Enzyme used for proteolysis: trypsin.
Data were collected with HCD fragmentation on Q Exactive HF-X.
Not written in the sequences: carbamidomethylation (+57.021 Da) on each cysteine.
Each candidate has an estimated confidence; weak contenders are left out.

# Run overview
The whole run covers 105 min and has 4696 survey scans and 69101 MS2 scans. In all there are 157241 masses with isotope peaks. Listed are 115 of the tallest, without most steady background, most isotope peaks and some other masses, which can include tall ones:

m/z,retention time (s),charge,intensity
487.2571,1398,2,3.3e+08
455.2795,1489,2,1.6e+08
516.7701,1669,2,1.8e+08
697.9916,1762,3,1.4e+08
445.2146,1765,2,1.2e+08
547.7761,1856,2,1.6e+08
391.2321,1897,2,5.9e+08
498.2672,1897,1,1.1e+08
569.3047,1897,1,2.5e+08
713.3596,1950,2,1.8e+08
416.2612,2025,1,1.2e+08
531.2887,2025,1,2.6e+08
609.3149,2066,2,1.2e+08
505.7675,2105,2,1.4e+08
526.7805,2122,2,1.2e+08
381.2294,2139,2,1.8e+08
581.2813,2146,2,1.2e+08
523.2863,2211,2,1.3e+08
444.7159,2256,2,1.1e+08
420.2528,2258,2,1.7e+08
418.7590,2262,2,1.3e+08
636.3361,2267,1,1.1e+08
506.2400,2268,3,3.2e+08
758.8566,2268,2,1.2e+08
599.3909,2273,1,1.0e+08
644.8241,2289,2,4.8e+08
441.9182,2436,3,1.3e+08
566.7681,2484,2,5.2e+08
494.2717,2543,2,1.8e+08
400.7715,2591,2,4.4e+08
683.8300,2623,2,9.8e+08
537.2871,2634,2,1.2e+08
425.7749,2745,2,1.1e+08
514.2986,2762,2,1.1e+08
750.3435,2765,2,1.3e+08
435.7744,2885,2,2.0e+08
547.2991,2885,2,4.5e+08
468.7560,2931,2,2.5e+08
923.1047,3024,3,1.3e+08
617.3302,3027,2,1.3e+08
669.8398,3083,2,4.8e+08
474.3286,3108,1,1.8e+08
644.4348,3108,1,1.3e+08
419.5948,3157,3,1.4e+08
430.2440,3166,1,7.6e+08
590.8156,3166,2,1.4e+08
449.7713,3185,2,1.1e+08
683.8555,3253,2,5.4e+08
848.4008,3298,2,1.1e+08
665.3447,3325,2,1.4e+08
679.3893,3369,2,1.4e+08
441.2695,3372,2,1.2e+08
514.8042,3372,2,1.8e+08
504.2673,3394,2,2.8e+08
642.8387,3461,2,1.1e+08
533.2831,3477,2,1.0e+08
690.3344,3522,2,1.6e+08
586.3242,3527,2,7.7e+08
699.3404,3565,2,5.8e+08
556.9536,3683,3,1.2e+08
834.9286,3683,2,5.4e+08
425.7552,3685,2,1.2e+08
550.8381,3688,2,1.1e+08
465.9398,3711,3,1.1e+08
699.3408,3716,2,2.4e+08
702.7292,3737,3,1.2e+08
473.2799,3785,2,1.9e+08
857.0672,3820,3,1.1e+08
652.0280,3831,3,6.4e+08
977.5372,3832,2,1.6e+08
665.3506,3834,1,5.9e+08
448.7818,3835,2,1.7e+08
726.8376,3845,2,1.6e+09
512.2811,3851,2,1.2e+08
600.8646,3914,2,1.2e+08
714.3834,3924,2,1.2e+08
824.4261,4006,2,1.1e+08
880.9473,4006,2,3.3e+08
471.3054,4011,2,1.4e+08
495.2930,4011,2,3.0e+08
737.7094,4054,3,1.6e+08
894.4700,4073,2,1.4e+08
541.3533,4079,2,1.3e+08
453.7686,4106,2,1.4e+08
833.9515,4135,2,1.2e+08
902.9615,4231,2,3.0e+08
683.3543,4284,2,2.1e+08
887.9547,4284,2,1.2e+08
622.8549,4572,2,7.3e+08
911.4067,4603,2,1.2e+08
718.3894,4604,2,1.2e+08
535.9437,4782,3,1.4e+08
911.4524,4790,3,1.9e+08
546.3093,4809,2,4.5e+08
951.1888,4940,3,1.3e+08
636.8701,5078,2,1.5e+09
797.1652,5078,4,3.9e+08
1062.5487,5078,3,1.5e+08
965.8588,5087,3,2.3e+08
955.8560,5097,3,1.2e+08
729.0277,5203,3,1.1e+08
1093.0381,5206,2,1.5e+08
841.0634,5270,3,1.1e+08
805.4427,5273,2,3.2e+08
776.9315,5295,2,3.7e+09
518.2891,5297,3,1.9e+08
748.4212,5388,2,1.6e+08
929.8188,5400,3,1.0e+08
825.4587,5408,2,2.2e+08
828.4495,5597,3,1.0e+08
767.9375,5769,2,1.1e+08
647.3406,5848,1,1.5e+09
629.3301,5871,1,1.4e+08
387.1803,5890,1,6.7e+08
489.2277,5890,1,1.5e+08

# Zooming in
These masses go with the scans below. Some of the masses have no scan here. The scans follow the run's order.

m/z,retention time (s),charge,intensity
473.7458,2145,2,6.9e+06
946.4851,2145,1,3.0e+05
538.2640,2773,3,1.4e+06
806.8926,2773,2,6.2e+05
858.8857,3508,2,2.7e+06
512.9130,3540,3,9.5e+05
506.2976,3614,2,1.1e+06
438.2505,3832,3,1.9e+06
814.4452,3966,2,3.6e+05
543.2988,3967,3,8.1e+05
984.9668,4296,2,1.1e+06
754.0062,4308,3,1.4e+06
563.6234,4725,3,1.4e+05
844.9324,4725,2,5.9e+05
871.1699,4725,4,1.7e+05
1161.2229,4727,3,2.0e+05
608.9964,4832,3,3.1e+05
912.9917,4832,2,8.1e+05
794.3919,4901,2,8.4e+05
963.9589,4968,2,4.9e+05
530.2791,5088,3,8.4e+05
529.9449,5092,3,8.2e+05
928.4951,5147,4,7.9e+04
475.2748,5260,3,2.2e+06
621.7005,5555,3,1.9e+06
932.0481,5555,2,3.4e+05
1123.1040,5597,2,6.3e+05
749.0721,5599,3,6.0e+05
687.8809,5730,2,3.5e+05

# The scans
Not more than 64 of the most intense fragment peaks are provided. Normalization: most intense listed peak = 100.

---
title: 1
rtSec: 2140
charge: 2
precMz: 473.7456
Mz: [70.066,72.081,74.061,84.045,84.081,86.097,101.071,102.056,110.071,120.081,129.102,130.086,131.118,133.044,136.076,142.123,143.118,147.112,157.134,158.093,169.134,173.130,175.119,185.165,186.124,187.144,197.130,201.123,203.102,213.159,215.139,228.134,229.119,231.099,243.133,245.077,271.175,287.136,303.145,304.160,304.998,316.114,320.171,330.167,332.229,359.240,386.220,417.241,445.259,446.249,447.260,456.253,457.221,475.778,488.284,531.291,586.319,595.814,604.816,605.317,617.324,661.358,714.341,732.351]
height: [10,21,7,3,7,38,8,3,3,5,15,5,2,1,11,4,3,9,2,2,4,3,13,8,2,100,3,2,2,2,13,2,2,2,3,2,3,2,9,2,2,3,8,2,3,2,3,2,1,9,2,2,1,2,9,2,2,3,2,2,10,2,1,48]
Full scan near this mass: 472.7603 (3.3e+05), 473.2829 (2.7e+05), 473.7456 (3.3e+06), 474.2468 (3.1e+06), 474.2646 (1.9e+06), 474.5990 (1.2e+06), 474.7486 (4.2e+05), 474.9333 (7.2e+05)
Likeliest peptide: TIDEAIER - 0.99
Fragment annotation: y1 at 175.119, y2 at 304.160, y3 at 417.241, y4 at 488.284, y5 at 617.324, y6 at 732.351, b2 at 215.139, b3 at 330.167, y1-17 at 158.093, y2-17 at 287.136, y6-18 at 714.341, b2-18 at 197.130, a1 at 74.061, a2 at 187.144, int(ID-28) at 201.123, int(ID) at 229.119, int(IE) at 243.133, int(DE) at 245.077, int(DEA) at 316.114, E-18 immonium at 84.045, L/I immonium at 86.097, E immonium at 102.056

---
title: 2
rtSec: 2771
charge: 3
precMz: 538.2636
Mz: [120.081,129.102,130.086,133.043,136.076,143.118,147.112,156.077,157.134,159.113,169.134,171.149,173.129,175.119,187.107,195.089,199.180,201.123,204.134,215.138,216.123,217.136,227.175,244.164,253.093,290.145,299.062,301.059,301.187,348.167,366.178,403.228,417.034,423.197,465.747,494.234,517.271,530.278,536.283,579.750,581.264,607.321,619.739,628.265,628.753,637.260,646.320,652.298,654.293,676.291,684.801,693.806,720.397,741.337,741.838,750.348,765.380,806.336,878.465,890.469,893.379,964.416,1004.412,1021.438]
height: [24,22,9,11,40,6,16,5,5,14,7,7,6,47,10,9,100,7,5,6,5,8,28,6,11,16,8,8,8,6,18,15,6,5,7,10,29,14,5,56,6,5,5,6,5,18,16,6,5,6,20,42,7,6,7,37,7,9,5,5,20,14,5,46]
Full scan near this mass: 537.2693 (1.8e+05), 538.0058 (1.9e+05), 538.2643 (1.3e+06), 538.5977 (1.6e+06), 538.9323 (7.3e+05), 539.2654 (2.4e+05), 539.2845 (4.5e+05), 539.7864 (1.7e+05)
Likeliest peptide: LLLDHGASCENIDR - 0.99
Fragment annotation: y1 at 175.119, y2 at 290.145, y3 at 403.228, y4 at 517.271, y5 at 646.320, y6 at 806.336, y7 at 893.379, y8 at 964.416, y9 at 1021.438, y10^2+ at 579.750, y11^2+ at 637.260, y12^2+ at 693.806, y13^2+ at 750.348, b2 at 227.175, b7 at 720.397, y9-17 at 1004.412, y11-18^2+ at 628.265, y11-17^2+ at 628.753, y12-18^2+ at 684.801, y13-18^2+ at 741.337, y13-17^2+ at 741.838, a2 at 199.180, int(HG) at 195.089, int(DH) at 253.093, int(LDH) at 366.178, int(LDHG) at 423.197, C(cam) immonium at 133.043

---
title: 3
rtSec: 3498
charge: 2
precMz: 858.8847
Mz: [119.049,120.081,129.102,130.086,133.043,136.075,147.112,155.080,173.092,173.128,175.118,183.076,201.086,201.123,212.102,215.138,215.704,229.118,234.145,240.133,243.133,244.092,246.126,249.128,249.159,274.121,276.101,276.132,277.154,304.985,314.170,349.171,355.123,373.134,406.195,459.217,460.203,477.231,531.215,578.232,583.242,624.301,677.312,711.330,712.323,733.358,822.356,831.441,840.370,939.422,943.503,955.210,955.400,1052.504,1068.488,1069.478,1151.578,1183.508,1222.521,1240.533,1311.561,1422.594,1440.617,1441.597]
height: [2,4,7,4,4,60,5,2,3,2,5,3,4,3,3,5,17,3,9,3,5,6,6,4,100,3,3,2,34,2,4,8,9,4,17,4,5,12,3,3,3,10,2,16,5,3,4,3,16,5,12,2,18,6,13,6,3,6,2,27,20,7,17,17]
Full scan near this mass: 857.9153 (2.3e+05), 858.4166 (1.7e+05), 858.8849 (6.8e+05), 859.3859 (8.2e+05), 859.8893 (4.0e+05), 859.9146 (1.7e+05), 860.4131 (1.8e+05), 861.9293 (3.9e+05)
Likeliest peptide: YIEAGDLDESFQDSK - 0.99
Fragment annotation: y1 at 147.112, y2 at 234.145, y3 at 349.171, y5 at 624.301, y6 at 711.330, y7 at 840.370, y8 at 955.400, y9 at 1068.488, y10 at 1183.508, y12 at 1311.561, y13 at 1440.617, b2 at 277.154, b3 at 406.195, b4 at 477.231, b11 at 1240.533, y1-18 at 129.102, y1-17 at 130.086, y4-17 at 460.203, y7-18 at 822.356, y13-18 at 1422.594, b4-18 at 459.217, b11-18 at 1222.521, a2 at 249.159, int(EA-28) at 173.092, int(EA-18) at 183.076, int(EA) at 201.086, int(DL-28) at 201.123, int(IE-28) at 215.138, int(DL) at 229.118, int(IE) at 243.133, int(QD) at 244.092, int(FQ) at 276.132, int(IEA) at 314.170, int(EAGD) at 373.134, F immonium at 120.081, Y immonium at 136.075

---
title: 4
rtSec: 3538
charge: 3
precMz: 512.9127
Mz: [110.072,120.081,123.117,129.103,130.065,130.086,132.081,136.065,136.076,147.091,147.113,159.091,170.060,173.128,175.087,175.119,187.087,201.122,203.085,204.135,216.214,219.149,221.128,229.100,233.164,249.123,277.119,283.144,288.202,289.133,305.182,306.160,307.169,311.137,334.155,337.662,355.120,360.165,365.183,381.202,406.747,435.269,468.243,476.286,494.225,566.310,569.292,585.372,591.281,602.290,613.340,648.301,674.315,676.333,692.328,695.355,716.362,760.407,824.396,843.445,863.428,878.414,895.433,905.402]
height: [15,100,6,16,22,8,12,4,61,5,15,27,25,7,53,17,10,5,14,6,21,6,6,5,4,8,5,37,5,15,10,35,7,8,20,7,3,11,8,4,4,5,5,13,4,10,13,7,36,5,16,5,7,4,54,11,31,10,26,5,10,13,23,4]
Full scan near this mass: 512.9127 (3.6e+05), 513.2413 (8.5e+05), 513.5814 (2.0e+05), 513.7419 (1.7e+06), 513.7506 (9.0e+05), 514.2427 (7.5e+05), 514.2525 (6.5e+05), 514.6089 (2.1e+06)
Likeliest peptide: WFEENAFHTTVR - 0.90
Fragment annotation: y1 at 175.119, y4 at 476.286, y5 at 613.340, y5^2+ at 307.169, y6 at 760.407, y10^2+ at 602.290, b2 at 334.155, a2 at 306.160, H immonium at 110.072, F immonium at 120.081, W immonium at 159.091

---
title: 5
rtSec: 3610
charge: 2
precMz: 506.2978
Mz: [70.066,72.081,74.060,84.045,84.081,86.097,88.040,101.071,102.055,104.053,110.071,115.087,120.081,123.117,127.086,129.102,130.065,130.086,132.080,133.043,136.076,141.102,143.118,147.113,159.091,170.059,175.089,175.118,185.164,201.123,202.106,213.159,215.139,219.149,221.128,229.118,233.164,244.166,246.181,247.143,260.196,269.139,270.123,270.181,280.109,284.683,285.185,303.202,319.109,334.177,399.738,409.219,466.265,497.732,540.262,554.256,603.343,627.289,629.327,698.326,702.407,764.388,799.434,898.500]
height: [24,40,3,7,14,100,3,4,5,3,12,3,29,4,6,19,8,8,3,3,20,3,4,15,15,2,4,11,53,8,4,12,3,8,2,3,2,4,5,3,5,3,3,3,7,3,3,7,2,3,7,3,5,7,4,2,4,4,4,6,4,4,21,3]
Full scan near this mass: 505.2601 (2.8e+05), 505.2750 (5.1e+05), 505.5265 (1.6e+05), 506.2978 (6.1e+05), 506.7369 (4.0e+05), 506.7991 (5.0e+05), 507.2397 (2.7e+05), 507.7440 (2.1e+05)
Likeliest peptide: LVGLYYGVK - 0.99
Fragment annotation: y1 at 147.113, y2 at 246.181, y3 at 303.202, y4 at 466.265, y5 at 629.327, y7 at 799.434, y8 at 898.500, b2 at 213.159, b3 at 270.181, y1-18 at 129.102, y1-17 at 130.086, a2 at 185.164, int(GLY) at 334.177, V immonium at 72.081, K-17 immonium at 84.081, L/I immonium at 86.097, Y immonium at 136.076

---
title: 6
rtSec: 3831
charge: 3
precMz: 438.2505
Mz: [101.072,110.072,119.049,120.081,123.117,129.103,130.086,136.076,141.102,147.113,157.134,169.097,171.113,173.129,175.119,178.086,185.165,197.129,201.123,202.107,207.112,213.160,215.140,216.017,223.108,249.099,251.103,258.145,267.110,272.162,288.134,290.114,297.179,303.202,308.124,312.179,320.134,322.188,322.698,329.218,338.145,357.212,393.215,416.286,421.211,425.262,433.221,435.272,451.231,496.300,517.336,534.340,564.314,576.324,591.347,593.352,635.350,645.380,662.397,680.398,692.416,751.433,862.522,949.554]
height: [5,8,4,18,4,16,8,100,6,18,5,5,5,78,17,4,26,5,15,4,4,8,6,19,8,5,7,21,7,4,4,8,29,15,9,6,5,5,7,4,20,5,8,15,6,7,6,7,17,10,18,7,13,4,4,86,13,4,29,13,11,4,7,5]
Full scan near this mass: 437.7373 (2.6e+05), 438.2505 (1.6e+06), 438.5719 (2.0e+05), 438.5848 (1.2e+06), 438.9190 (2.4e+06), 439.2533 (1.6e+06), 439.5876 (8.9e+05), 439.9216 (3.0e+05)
Likeliest peptide: SLYSGLVPAIHR - 0.99
Fragment annotation: y1 at 175.119, y2 at 312.179, y3 at 425.262, y4 at 496.300, y5 at 593.352, y5^2+ at 297.179, y6 at 692.416, y8 at 862.522, y9 at 949.554, b2 at 201.123, y5-17 at 576.324, a2 at 173.129, int(PA-28) at 141.102, int(PA) at 169.097, int(GL) at 171.113, int(LV-28) at 185.165, int(VP) at 197.129, int(LV) at 213.160, int(YS-28) at 223.108, int(YS) at 251.103, int(SGL) at 258.145, int(YSG-18) at 290.114, int(YSG) at 308.124, int(AIH) at 322.188, int(SGLV) at 357.212, int(LYSG) at 421.211, H immonium at 110.072, Y immonium at 136.076
Likely also present: EHALLAYTLGVK (3+), giving y1 at 147.113, b2 at 267.110, y3 at 303.202, b3 at 338.145, y4 at 416.286, b4 at 451.231, y5 at 517.336, b5 at 564.314, b6 at 635.350, y6 at 680.398, y7 at 751.433

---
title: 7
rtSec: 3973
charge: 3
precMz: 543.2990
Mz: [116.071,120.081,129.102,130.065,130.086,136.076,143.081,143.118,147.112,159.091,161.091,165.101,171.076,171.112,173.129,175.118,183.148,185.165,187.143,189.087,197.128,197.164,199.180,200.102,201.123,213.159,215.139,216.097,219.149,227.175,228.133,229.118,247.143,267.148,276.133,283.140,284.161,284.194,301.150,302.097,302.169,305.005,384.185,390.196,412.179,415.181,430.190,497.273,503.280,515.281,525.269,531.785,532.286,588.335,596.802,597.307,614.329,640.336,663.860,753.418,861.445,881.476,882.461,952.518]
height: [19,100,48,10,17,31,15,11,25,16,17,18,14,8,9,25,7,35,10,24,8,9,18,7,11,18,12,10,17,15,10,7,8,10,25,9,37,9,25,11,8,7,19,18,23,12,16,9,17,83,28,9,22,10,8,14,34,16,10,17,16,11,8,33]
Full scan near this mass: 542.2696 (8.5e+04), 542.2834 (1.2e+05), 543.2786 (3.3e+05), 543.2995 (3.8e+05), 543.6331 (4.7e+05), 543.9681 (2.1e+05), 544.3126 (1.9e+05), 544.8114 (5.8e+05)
Likeliest peptide: STLVFQAQLHIGGEK - 0.99
Fragment annotation: y1 at 147.112, y4 at 390.196, y5 at 503.280, y6 at 640.336, y7 at 753.418, y8 at 881.476, y9 at 952.518, y11^2+ at 614.329, y12^2+ at 663.860, b2 at 189.087, b3 at 302.169, y1-18 at 129.102, y1-17 at 130.086, y10-18^2+ at 531.785, b2-18 at 171.076, b3-18 at 284.161, a2 at 161.091, int(IGG) at 228.133, F immonium at 120.081

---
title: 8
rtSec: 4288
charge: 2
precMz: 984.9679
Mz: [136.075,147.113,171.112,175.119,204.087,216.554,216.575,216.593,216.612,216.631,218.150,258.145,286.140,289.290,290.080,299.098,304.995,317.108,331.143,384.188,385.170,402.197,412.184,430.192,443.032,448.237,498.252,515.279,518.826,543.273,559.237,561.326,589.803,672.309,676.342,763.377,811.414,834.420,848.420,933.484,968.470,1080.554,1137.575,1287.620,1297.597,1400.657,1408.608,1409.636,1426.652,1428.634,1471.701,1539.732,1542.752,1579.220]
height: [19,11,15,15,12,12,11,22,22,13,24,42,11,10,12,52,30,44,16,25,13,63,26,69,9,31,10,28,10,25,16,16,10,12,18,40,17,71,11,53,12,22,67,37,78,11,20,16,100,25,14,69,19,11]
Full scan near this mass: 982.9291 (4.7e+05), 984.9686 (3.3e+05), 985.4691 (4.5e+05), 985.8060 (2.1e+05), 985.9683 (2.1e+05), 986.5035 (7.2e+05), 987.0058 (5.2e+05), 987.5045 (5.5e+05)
Likeliest peptide: GDSGIIECGFVASEVTEAK - 0.99
Fragment annotation: y1 at 147.113, y2 at 218.150, y4 at 448.237, y6 at 676.342, y7 at 763.377, y8 at 834.420, y9 at 933.484, y10 at 1080.554, y11 at 1137.575, y12 at 1297.597, y13 at 1426.652, y14 at 1539.732, b4 at 317.108, b5 at 430.192, b6 at 543.273, b7 at 672.309, y13-17 at 1409.636, b4-18 at 299.098, b5-18 at 412.184, a5 at 402.197, a6 at 515.279, int(GI) at 171.112, int(SGI) at 258.145, int(EC) at 290.080

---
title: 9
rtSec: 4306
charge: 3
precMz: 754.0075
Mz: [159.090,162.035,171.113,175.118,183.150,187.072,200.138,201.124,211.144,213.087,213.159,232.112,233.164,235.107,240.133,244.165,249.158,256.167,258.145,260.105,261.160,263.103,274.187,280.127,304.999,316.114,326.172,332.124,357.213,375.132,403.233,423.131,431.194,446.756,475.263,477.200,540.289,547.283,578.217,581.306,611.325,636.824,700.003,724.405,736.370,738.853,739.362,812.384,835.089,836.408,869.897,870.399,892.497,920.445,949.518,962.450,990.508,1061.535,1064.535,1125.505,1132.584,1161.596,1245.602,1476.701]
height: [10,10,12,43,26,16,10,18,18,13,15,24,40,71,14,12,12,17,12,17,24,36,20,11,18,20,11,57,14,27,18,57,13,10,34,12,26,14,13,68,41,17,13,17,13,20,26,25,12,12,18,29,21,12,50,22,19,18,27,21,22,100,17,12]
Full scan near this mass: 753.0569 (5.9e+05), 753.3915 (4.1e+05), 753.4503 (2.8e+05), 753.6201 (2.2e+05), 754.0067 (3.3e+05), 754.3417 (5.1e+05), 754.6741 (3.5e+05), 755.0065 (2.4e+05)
Likeliest peptide: DFCVDFGEEPDGPALAHEVR - 0.99
Fragment annotation: y1 at 175.118, y2 at 274.187, y3 at 403.233, y4 at 540.289, y5 at 611.325, y6 at 724.405, y8 at 892.497, y8^2+ at 446.756, y9 at 949.518, y9^2+ at 475.263, y10 at 1064.535, y11 at 1161.596, y11^2+ at 581.306, y14 at 1476.701, y14^2+ at 738.853, y15^2+ at 812.384, y16^2+ at 869.897, b2 at 263.103, b3 at 423.131, y12-18^2+ at 636.824, a2 at 235.107, int(GE) at 187.072, int(PD) at 213.087, int(CV-28) at 232.112, int(CV) at 260.105, int(GEE) at 316.114, int(CVD) at 375.132, y16^2+ isotope at 870.399

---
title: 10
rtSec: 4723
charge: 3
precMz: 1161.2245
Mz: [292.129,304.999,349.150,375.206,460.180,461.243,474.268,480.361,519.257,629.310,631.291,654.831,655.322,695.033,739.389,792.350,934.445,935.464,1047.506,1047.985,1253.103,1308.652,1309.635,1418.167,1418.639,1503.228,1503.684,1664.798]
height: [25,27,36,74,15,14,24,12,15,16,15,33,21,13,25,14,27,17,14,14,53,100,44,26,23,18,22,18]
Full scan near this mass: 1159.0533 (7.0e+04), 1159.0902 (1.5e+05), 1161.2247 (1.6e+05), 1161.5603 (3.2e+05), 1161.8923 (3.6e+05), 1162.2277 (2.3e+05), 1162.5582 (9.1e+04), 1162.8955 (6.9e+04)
Likeliest peptide: GQYQGLSQDPNSLSNLDQDLPNNMIHQVPMK - 0.90
Fragment annotation: y3 at 375.206, y4 at 474.268, y6 at 739.389, y11 at 1308.652, y11^2+ at 654.831, y18^2+ at 1047.506, y22^2+ at 1253.103, y25^2+ at 1418.167, y27^2+ at 1503.228, b3 at 349.150, b4-17 at 460.180, b6-18 at 629.310, int(QY) at 292.129

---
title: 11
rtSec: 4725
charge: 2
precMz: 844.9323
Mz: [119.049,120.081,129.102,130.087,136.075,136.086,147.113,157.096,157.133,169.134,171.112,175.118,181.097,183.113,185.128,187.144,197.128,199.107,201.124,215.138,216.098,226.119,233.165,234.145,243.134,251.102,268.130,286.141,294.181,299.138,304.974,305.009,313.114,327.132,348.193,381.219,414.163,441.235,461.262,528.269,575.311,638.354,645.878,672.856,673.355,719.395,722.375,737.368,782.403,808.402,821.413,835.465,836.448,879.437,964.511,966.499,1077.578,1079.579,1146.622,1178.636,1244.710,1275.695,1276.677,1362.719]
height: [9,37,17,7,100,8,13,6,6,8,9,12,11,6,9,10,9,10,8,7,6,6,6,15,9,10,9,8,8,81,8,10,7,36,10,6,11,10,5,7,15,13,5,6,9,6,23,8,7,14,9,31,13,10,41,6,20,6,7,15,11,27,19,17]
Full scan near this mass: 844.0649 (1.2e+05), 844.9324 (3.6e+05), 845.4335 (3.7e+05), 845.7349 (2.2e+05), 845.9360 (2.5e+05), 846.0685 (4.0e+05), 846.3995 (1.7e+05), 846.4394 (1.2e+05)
Likeliest peptide: YYSPTIELFNQVSK - 0.99
Fragment annotation: y1 at 147.113, y2 at 234.145, y5 at 575.311, y6 at 722.375, y7 at 835.465, y8 at 964.511, y9 at 1077.578, y10 at 1178.636, y11 at 1275.695, y11^2+ at 638.354, y12 at 1362.719, b2 at 327.132, b3 at 414.163, y1-18 at 129.102, y1-17 at 130.087, y12-18^2+ at 672.856, y12-17^2+ at 673.355, a2 at 299.138, int(PT-28) at 171.112, int(PT-18) at 181.097, int(TI-28) at 187.144, int(TI-18) at 197.128, int(PT) at 199.107, int(TI) at 215.138, int(IE) at 243.134, int(YS) at 251.102, int(SPT-18) at 268.130, int(SPT) at 286.141, int(PTIE) at 441.235, F immonium at 120.081, Y immonium at 136.075

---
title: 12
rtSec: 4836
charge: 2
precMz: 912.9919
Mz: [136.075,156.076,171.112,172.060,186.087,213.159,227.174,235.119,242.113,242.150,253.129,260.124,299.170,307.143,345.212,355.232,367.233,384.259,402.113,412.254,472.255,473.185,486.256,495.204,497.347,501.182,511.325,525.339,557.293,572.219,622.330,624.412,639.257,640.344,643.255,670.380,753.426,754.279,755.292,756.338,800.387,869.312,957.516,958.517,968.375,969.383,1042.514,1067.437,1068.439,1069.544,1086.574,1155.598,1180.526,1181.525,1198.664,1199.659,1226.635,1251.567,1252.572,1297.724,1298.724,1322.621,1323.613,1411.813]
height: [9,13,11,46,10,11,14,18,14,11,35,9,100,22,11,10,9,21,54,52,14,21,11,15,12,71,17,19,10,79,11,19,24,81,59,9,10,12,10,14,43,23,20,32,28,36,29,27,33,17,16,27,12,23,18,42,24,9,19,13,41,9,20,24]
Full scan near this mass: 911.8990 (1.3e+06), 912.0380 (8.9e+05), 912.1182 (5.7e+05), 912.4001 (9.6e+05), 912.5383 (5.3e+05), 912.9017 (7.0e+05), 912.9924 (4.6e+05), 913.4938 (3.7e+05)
Likeliest peptide: ISDLGLAIEIPEGENVR - 0.90
Fragment annotation: y7 at 800.387, y9 at 1042.514, y10 at 1155.598, y11 at 1226.635, b5 at 486.256, b7 at 670.380

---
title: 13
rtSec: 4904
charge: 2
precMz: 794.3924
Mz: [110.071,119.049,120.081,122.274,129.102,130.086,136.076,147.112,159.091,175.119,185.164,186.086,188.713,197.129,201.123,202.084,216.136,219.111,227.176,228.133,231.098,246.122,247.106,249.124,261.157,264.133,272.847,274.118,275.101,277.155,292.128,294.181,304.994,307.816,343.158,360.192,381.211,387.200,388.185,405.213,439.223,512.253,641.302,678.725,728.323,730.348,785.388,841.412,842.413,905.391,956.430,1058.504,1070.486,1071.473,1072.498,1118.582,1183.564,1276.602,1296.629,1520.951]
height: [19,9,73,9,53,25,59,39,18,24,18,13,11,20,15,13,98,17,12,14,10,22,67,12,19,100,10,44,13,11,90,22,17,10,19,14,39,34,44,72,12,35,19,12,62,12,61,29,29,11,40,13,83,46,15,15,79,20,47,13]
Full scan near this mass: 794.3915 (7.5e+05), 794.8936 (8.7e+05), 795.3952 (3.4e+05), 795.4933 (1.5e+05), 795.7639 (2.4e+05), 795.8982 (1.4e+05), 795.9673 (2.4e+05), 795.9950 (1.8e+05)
Likeliest peptide: QYLLNDISEMSFK - 0.99
Fragment annotation: y1 at 147.112, y2 at 294.181, y3 at 381.211, y4 at 512.253, y5 at 641.302, y6 at 728.323, y7 at 841.412, y8 at 956.430, y9 at 1070.486, y10 at 1183.564, y11 at 1296.629, y12^2+ at 730.348, b2 at 292.128, b3 at 405.213, y1-18 at 129.102, y1-17 at 130.086, y2-17 at 277.155, b2-18 at 274.118, b2-17 at 275.101, b3-18 at 387.200, b3-17 at 388.185, b9-18 at 1058.504, b11-18 at 1276.602, a2 at 264.133, precursor-18^2+ at 785.388, int(IS) at 201.123, int(LL) at 227.176, int(LN) at 228.133, int(LND) at 343.158, F immonium at 120.081, Y immonium at 136.076, y7 isotope at 842.413

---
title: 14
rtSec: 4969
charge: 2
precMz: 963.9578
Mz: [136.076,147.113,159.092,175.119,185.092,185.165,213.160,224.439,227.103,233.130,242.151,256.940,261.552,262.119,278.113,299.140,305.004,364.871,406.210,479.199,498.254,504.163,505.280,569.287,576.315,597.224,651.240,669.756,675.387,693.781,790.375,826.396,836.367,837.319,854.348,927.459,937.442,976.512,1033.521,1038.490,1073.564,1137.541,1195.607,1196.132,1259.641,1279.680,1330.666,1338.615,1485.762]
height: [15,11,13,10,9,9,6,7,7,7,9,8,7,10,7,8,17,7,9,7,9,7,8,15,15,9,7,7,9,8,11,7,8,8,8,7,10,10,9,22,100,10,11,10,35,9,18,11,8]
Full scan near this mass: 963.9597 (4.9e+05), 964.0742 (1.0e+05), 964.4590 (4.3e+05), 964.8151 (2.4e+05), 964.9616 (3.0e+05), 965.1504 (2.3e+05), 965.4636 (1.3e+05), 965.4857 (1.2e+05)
Likeliest peptide: GDFNYAWPTAEVAVMGAK - 0.99
Fragment annotation: y1 at 147.113, y4 at 406.210, y5 at 505.280, y6 at 576.315, y7 at 675.387, y10 at 976.512, y11 at 1073.564, y12 at 1259.641, y13 at 1330.666, b5 at 597.224, b7 at 854.348, b6-17 at 651.240, b7-17 at 837.319, int(FN) at 262.119, int(NY) at 278.113, int(PTAEV) at 498.254, Y immonium at 136.076, W immonium at 159.092

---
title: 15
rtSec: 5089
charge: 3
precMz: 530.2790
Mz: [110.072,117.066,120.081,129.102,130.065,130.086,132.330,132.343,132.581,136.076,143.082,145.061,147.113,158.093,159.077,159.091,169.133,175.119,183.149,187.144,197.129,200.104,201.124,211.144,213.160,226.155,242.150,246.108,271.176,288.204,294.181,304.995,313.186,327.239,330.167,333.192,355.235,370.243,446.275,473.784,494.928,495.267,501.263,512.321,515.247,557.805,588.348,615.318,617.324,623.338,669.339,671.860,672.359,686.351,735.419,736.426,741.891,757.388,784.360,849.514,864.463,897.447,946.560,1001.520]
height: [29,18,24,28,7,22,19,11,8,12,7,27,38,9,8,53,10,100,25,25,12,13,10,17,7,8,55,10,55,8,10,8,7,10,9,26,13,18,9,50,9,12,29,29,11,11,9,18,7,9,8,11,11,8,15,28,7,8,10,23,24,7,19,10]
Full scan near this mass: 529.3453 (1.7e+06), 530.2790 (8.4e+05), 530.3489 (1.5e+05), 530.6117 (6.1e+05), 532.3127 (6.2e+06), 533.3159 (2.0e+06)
Likeliest peptide: SGTIDIHEFAALWK as its M+1 isotope - 0.99
Fragment annotation: y1 at 147.113, y2 at 333.192, y3 at 446.275, y5 at 588.348, y6 at 735.419, y7 at 864.463, y8 at 1001.520, y8^2+ at 501.263, y9^2+ at 557.805, y10^2+ at 615.318, y11^2+ at 671.860, b2 at 145.061, b3 at 246.108, y1-18 at 129.102, y1-17 at 130.086, y13-18^2+ at 741.891, a2 at 117.066, int(TID) at 330.167, H immonium at 110.072, F immonium at 120.081, W immonium at 159.091, y11^2+ isotope at 672.359, y6 isotope at 736.426

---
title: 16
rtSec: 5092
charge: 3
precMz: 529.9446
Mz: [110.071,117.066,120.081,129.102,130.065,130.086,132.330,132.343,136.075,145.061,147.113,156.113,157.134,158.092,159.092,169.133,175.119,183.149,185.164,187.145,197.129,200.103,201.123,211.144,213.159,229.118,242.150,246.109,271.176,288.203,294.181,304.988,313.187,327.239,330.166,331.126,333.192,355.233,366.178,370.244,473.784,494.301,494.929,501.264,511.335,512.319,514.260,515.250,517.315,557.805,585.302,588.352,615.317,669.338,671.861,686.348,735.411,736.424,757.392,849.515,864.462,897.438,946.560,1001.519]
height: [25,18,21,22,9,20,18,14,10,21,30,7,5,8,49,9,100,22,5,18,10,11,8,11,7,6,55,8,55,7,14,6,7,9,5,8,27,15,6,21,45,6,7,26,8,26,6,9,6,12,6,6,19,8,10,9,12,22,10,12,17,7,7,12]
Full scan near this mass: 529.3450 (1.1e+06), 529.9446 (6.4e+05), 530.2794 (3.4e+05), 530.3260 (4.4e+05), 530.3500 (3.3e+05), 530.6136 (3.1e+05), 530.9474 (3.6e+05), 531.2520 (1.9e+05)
Likeliest peptide: SGTIDIHEFAALWK - 0.99
Fragment annotation: y1 at 147.113, y2 at 333.192, y4 at 517.315, y5 at 588.352, y7 at 864.462, y8 at 1001.519, y8^2+ at 501.264, y9^2+ at 557.805, y10^2+ at 615.317, y11^2+ at 671.861, b2 at 145.061, b3 at 246.109, y1-18 at 129.102, y1-17 at 130.086, a2 at 117.066, int(TID) at 330.166, int(DIH) at 366.178, H immonium at 110.071, F immonium at 120.081, W immonium at 159.092

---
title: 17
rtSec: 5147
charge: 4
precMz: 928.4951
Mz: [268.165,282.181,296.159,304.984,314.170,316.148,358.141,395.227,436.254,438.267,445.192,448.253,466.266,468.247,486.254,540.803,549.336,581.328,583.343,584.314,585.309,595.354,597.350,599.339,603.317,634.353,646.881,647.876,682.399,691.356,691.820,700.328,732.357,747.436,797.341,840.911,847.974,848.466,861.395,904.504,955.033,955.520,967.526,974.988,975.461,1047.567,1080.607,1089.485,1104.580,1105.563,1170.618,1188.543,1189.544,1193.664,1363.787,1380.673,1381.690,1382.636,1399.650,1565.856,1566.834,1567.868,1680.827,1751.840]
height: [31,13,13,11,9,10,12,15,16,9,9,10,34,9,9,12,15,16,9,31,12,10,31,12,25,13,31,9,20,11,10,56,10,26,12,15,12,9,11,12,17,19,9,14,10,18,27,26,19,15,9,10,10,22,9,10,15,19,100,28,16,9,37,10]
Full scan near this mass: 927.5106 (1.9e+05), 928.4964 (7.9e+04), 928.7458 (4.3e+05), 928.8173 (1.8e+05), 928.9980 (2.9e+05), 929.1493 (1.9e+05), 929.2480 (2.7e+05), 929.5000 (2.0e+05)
Likeliest peptide: EALATLKPQAGIVAMAPTPVAPAIPNVNNEEPMEVK - 0.90
Fragment annotation: y5 at 603.317, y6 at 732.357, y7 at 861.395, y9 at 1089.485, y10 at 1188.543, y12 at 1399.650, y12^2+ at 700.328, y15 at 1680.827, y15^2+ at 840.911, y16 at 1751.840, b3 at 314.170, b5 at 486.254, b6 at 599.339, b11 at 1080.607, b11^2+ at 540.803, b12^2+ at 597.350, b13^2+ at 646.881, b14 at 1363.787, b14^2+ at 682.399, b16 at 1565.856, y5-18 at 585.309, y12-17 at 1382.636, y12-17^2+ at 691.820, b3-18 at 296.159, b5-18 at 468.247, b6-18 at 581.328, int(PVA) at 268.165, int(PAI) at 282.181, int(EPM) at 358.141, int(PTPV) at 395.227, int(PVAPA) at 436.254, int(PTPVA) at 466.266, int(PVAPAI) at 549.336, y10 isotope at 1189.544

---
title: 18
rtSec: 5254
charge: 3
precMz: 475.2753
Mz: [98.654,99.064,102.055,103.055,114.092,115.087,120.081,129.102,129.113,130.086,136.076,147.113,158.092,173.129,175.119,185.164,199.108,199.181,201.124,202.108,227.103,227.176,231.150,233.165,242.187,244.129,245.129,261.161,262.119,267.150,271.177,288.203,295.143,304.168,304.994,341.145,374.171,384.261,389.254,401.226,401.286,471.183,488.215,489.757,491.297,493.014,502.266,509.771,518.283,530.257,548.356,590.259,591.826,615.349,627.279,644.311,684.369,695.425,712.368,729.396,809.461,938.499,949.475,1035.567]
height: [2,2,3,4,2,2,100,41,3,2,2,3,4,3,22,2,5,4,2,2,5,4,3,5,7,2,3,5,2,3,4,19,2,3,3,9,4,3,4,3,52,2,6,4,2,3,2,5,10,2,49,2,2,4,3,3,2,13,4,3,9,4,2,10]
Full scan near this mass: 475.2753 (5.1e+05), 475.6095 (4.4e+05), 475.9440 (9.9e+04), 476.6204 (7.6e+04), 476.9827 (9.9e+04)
Likeliest peptide: IKFPENFFLLR - 0.99
Fragment annotation: y1 at 175.119, y2 at 288.203, y3 at 401.286, y4 at 548.356, y5 at 695.425, y6 at 809.461, y7 at 938.499, y8 at 1035.567, y8^2+ at 518.283, y9^2+ at 591.826, b2 at 242.187, b3 at 389.254, b5 at 615.349, b6 at 729.396, y1-17 at 158.092, y2-17 at 271.177, y3-17 at 384.261, y8-17^2+ at 509.771, b6-17 at 712.368, int(PE-28) at 199.108, int(LL-28) at 199.181, int(PE) at 227.103, int(LL) at 227.176, int(FL-28) at 233.165, int(FP) at 245.129, int(FL) at 261.161, int(NF) at 262.119, int(FF-28) at 267.150, int(FF) at 295.143, int(PEN) at 341.145, int(FPE) at 374.171, int(FPEN) at 488.215, int(KFPE) at 502.266, E immonium at 102.055, F immonium at 120.081, R immonium at 129.113

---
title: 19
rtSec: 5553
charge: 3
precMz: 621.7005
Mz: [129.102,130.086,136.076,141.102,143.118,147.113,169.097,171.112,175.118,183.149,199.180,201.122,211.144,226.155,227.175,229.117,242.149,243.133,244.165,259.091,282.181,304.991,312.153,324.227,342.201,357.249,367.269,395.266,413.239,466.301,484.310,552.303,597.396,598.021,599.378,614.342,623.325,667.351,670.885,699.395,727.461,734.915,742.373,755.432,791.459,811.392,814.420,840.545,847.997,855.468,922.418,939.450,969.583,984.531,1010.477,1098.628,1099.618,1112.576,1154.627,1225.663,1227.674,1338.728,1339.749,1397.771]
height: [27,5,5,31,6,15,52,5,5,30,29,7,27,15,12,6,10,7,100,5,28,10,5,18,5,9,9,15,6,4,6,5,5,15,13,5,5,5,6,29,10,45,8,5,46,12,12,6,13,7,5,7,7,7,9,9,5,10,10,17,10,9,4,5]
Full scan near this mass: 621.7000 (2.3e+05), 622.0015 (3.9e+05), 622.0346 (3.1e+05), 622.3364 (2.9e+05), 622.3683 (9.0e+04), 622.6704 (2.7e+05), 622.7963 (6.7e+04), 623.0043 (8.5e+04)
Likeliest peptide: APLLAGLEEELKLEIPK - 0.99
Fragment annotation: y1 at 147.113, y2 at 244.165, y3 at 357.249, y5 at 599.378, y6 at 727.461, y7 at 840.545, y8 at 969.583, y9 at 1098.628, y10 at 1227.674, y10^2+ at 614.342, y11^2+ at 670.885, y12 at 1397.771, y12^2+ at 699.395, y13^2+ at 734.915, y14^2+ at 791.459, y15^2+ at 847.997, y16^3+ at 598.021, b2 at 169.097, b3 at 282.181, b4 at 395.266, b5 at 466.301, y1-18 at 129.102, y1-17 at 130.086, y2-18 at 226.155, a2 at 141.102, a4 at 367.269, int(GL-28) at 143.118, int(GL) at 171.112, int(PL-28) at 183.149, int(LL-28) at 199.180, int(PL) at 211.144, int(LL) at 227.175, int(LAG) at 242.149, int(LE) at 243.133, int(EE) at 259.091, int(PLL) at 324.227, int(ELKL) at 484.310

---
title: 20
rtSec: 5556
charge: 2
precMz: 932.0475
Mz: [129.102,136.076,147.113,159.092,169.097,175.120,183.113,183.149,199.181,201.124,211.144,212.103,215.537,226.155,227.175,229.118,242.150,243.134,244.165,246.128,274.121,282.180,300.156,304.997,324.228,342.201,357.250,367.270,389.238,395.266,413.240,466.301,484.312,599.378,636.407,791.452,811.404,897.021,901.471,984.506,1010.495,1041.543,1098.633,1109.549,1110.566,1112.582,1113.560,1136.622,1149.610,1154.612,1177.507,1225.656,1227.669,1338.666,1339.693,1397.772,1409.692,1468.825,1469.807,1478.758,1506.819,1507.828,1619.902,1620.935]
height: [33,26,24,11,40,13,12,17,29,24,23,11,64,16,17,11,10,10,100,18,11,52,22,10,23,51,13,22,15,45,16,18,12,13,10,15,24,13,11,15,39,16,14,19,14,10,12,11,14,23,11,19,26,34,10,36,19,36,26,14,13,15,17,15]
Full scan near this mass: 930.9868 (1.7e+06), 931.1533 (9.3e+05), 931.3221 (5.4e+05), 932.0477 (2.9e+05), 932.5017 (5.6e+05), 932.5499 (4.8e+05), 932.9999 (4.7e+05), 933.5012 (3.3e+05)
The same neutral mass as scan 19, at another charge and at about the same time. The peaks in common include scan 19's y1, y2, y3, y5, y9, y10, y12 and y14^2+.
Likeliest peptide: APLLAGLEEELKLEIPK - 0.99
Fragment annotation: y1 at 147.113, y2 at 244.165, y3 at 357.250, y5 at 599.378, y9 at 1098.633, y10 at 1227.669, y12 at 1397.772, y13 at 1468.825, y14^2+ at 791.452, b2 at 169.097, b3 at 282.180, b4 at 395.266, b5 at 466.301, b7 at 636.407, b11 at 1136.622, b14 at 1506.819, b15 at 1619.902, y1-18 at 129.102, y2-18 at 226.155, a4 at 367.270, int(LAG) at 242.150, int(GLE) at 300.156, int(PLL) at 324.228, int(ELKL) at 484.312, b14 isotope at 1507.828

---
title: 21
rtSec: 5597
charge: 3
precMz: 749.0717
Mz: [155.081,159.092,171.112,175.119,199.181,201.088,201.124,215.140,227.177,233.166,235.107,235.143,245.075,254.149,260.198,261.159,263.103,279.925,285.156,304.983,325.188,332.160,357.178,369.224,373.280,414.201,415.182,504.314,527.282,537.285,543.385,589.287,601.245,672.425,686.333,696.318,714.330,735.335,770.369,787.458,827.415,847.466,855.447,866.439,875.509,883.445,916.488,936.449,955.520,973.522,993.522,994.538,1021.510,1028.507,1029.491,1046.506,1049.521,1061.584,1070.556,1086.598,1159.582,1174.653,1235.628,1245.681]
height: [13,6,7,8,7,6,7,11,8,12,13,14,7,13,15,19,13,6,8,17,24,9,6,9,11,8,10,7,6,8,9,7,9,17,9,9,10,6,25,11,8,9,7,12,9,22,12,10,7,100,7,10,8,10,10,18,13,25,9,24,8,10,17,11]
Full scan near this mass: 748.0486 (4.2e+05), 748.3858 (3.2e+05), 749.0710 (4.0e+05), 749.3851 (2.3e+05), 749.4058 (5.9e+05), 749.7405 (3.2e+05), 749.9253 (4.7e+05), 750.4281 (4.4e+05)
Likeliest peptide: LENGIQDIYILGEDEGLILK - 0.99
Fragment annotation: y2 at 260.198, y3 at 373.280, y5 at 543.385, y6 at 672.425, y7 at 787.458, y8 at 916.488, y9 at 973.522, y10 at 1086.598, b3 at 357.178, b4 at 414.201, b5 at 527.282, b7 at 770.369, b8 at 883.445, b9 at 1046.506, b10 at 1159.582, y9-18 at 955.520, y18-17^2+ at 993.522, b8-17 at 866.439, b9-18 at 1028.507, b9-17 at 1029.491, a2 at 215.140, int(GI) at 171.112, int(IL-28) at 199.181, int(IL) at 227.177, int(ED) at 245.075, int(NGI) at 285.156, int(LGED) at 415.182

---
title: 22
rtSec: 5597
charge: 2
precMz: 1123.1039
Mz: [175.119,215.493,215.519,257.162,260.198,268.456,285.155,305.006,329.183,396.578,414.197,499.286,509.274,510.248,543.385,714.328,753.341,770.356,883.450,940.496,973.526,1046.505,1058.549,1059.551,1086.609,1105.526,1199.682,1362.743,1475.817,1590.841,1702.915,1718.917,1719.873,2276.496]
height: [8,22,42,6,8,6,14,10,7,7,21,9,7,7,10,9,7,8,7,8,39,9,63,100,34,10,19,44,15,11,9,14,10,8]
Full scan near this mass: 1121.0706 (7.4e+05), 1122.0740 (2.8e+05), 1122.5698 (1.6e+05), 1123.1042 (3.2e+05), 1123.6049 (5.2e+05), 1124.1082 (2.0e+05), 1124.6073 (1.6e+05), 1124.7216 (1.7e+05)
The same neutral mass as scan 21, at another charge and at about the same time. Recurring here: scan 21's b4, b7, b8, b9, y2, y5, y9 and y10.
Likeliest peptide: LENGIQDIYILGEDEGLILK - 0.99
Fragment annotation: y2 at 260.198, y5 at 543.385, y9 at 973.526, y10 at 1086.609, y11 at 1199.682, y12 at 1362.743, y13 at 1475.817, y14 at 1590.841, y15 at 1718.917, b4 at 414.197, b7 at 770.356, b8 at 883.450, b9 at 1046.505, b5-18 at 509.274, b5-17 at 510.248, b7-17 at 753.341, a3 at 329.183, int(NGI) at 285.155

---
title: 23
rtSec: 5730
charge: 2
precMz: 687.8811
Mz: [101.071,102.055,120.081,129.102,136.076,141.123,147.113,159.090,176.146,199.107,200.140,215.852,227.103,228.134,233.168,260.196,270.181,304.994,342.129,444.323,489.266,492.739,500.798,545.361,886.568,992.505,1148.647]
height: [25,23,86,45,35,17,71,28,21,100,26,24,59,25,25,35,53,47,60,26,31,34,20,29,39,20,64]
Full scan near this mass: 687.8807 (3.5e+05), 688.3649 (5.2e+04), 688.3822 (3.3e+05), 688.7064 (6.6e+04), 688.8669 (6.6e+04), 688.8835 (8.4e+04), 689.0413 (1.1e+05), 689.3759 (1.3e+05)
Likeliest peptide: PEDFDLLTAILK - 0.99
Fragment annotation: y1 at 147.113, y2 at 260.196, y4 at 444.323, y5 at 545.361, y8 at 886.568, y10 at 1148.647, b2 at 227.103, b3 at 342.129, y1-18 at 129.102, a2 at 199.107, E immonium at 102.055, F immonium at 120.081

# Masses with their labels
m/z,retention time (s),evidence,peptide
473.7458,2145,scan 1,TIDEAIER
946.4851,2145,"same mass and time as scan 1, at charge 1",TIDEAIER
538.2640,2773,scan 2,LLLDHGASCENIDR
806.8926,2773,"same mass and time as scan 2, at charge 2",LLLDHGASCENIDR
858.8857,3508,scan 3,YIEAGDLDESFQDSK
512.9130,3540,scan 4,WFEENAFHTTVR
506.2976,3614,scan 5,LVGLYYGVK
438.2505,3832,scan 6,SLYSGLVPAIHR
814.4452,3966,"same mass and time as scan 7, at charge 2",STLVFQAQLHIGGEK
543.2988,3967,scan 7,STLVFQAQLHIGGEK
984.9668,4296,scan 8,GDSGIIECGFVASEVTEAK
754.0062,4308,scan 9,DFCVDFGEEPDGPALAHEVR
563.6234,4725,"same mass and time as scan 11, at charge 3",YYSPTIELFNQVSK
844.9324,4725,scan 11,YYSPTIELFNQVSK
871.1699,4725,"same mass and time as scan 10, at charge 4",GQYQGLSQDPNSLSNLDQDLPNNMIHQVPMK
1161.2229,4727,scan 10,GQYQGLSQDPNSLSNLDQDLPNNMIHQVPMK
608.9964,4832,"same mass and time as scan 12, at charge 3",ISDLGLAIEIPEGENVR
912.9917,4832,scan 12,ISDLGLAIEIPEGENVR
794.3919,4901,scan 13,QYLLNDISEMSFK
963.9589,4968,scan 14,GDFNYAWPTAEVAVMGAK
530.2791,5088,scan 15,SGTIDIHEFAALWK as its M+1 isotope
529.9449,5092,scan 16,SGTIDIHEFAALWK
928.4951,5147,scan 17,EALATLKPQAGIVAMAPTPVAPAIPNVNNEEPMEVK
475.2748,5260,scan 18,IKFPENFFLLR
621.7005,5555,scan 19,APLLAGLEEELKLEIPK
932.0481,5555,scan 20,APLLAGLEEELKLEIPK
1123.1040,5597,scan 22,LENGIQDIYILGEDEGLILK
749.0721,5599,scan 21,LENGIQDIYILGEDEGLILK
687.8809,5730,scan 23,PEDFDLLTAILK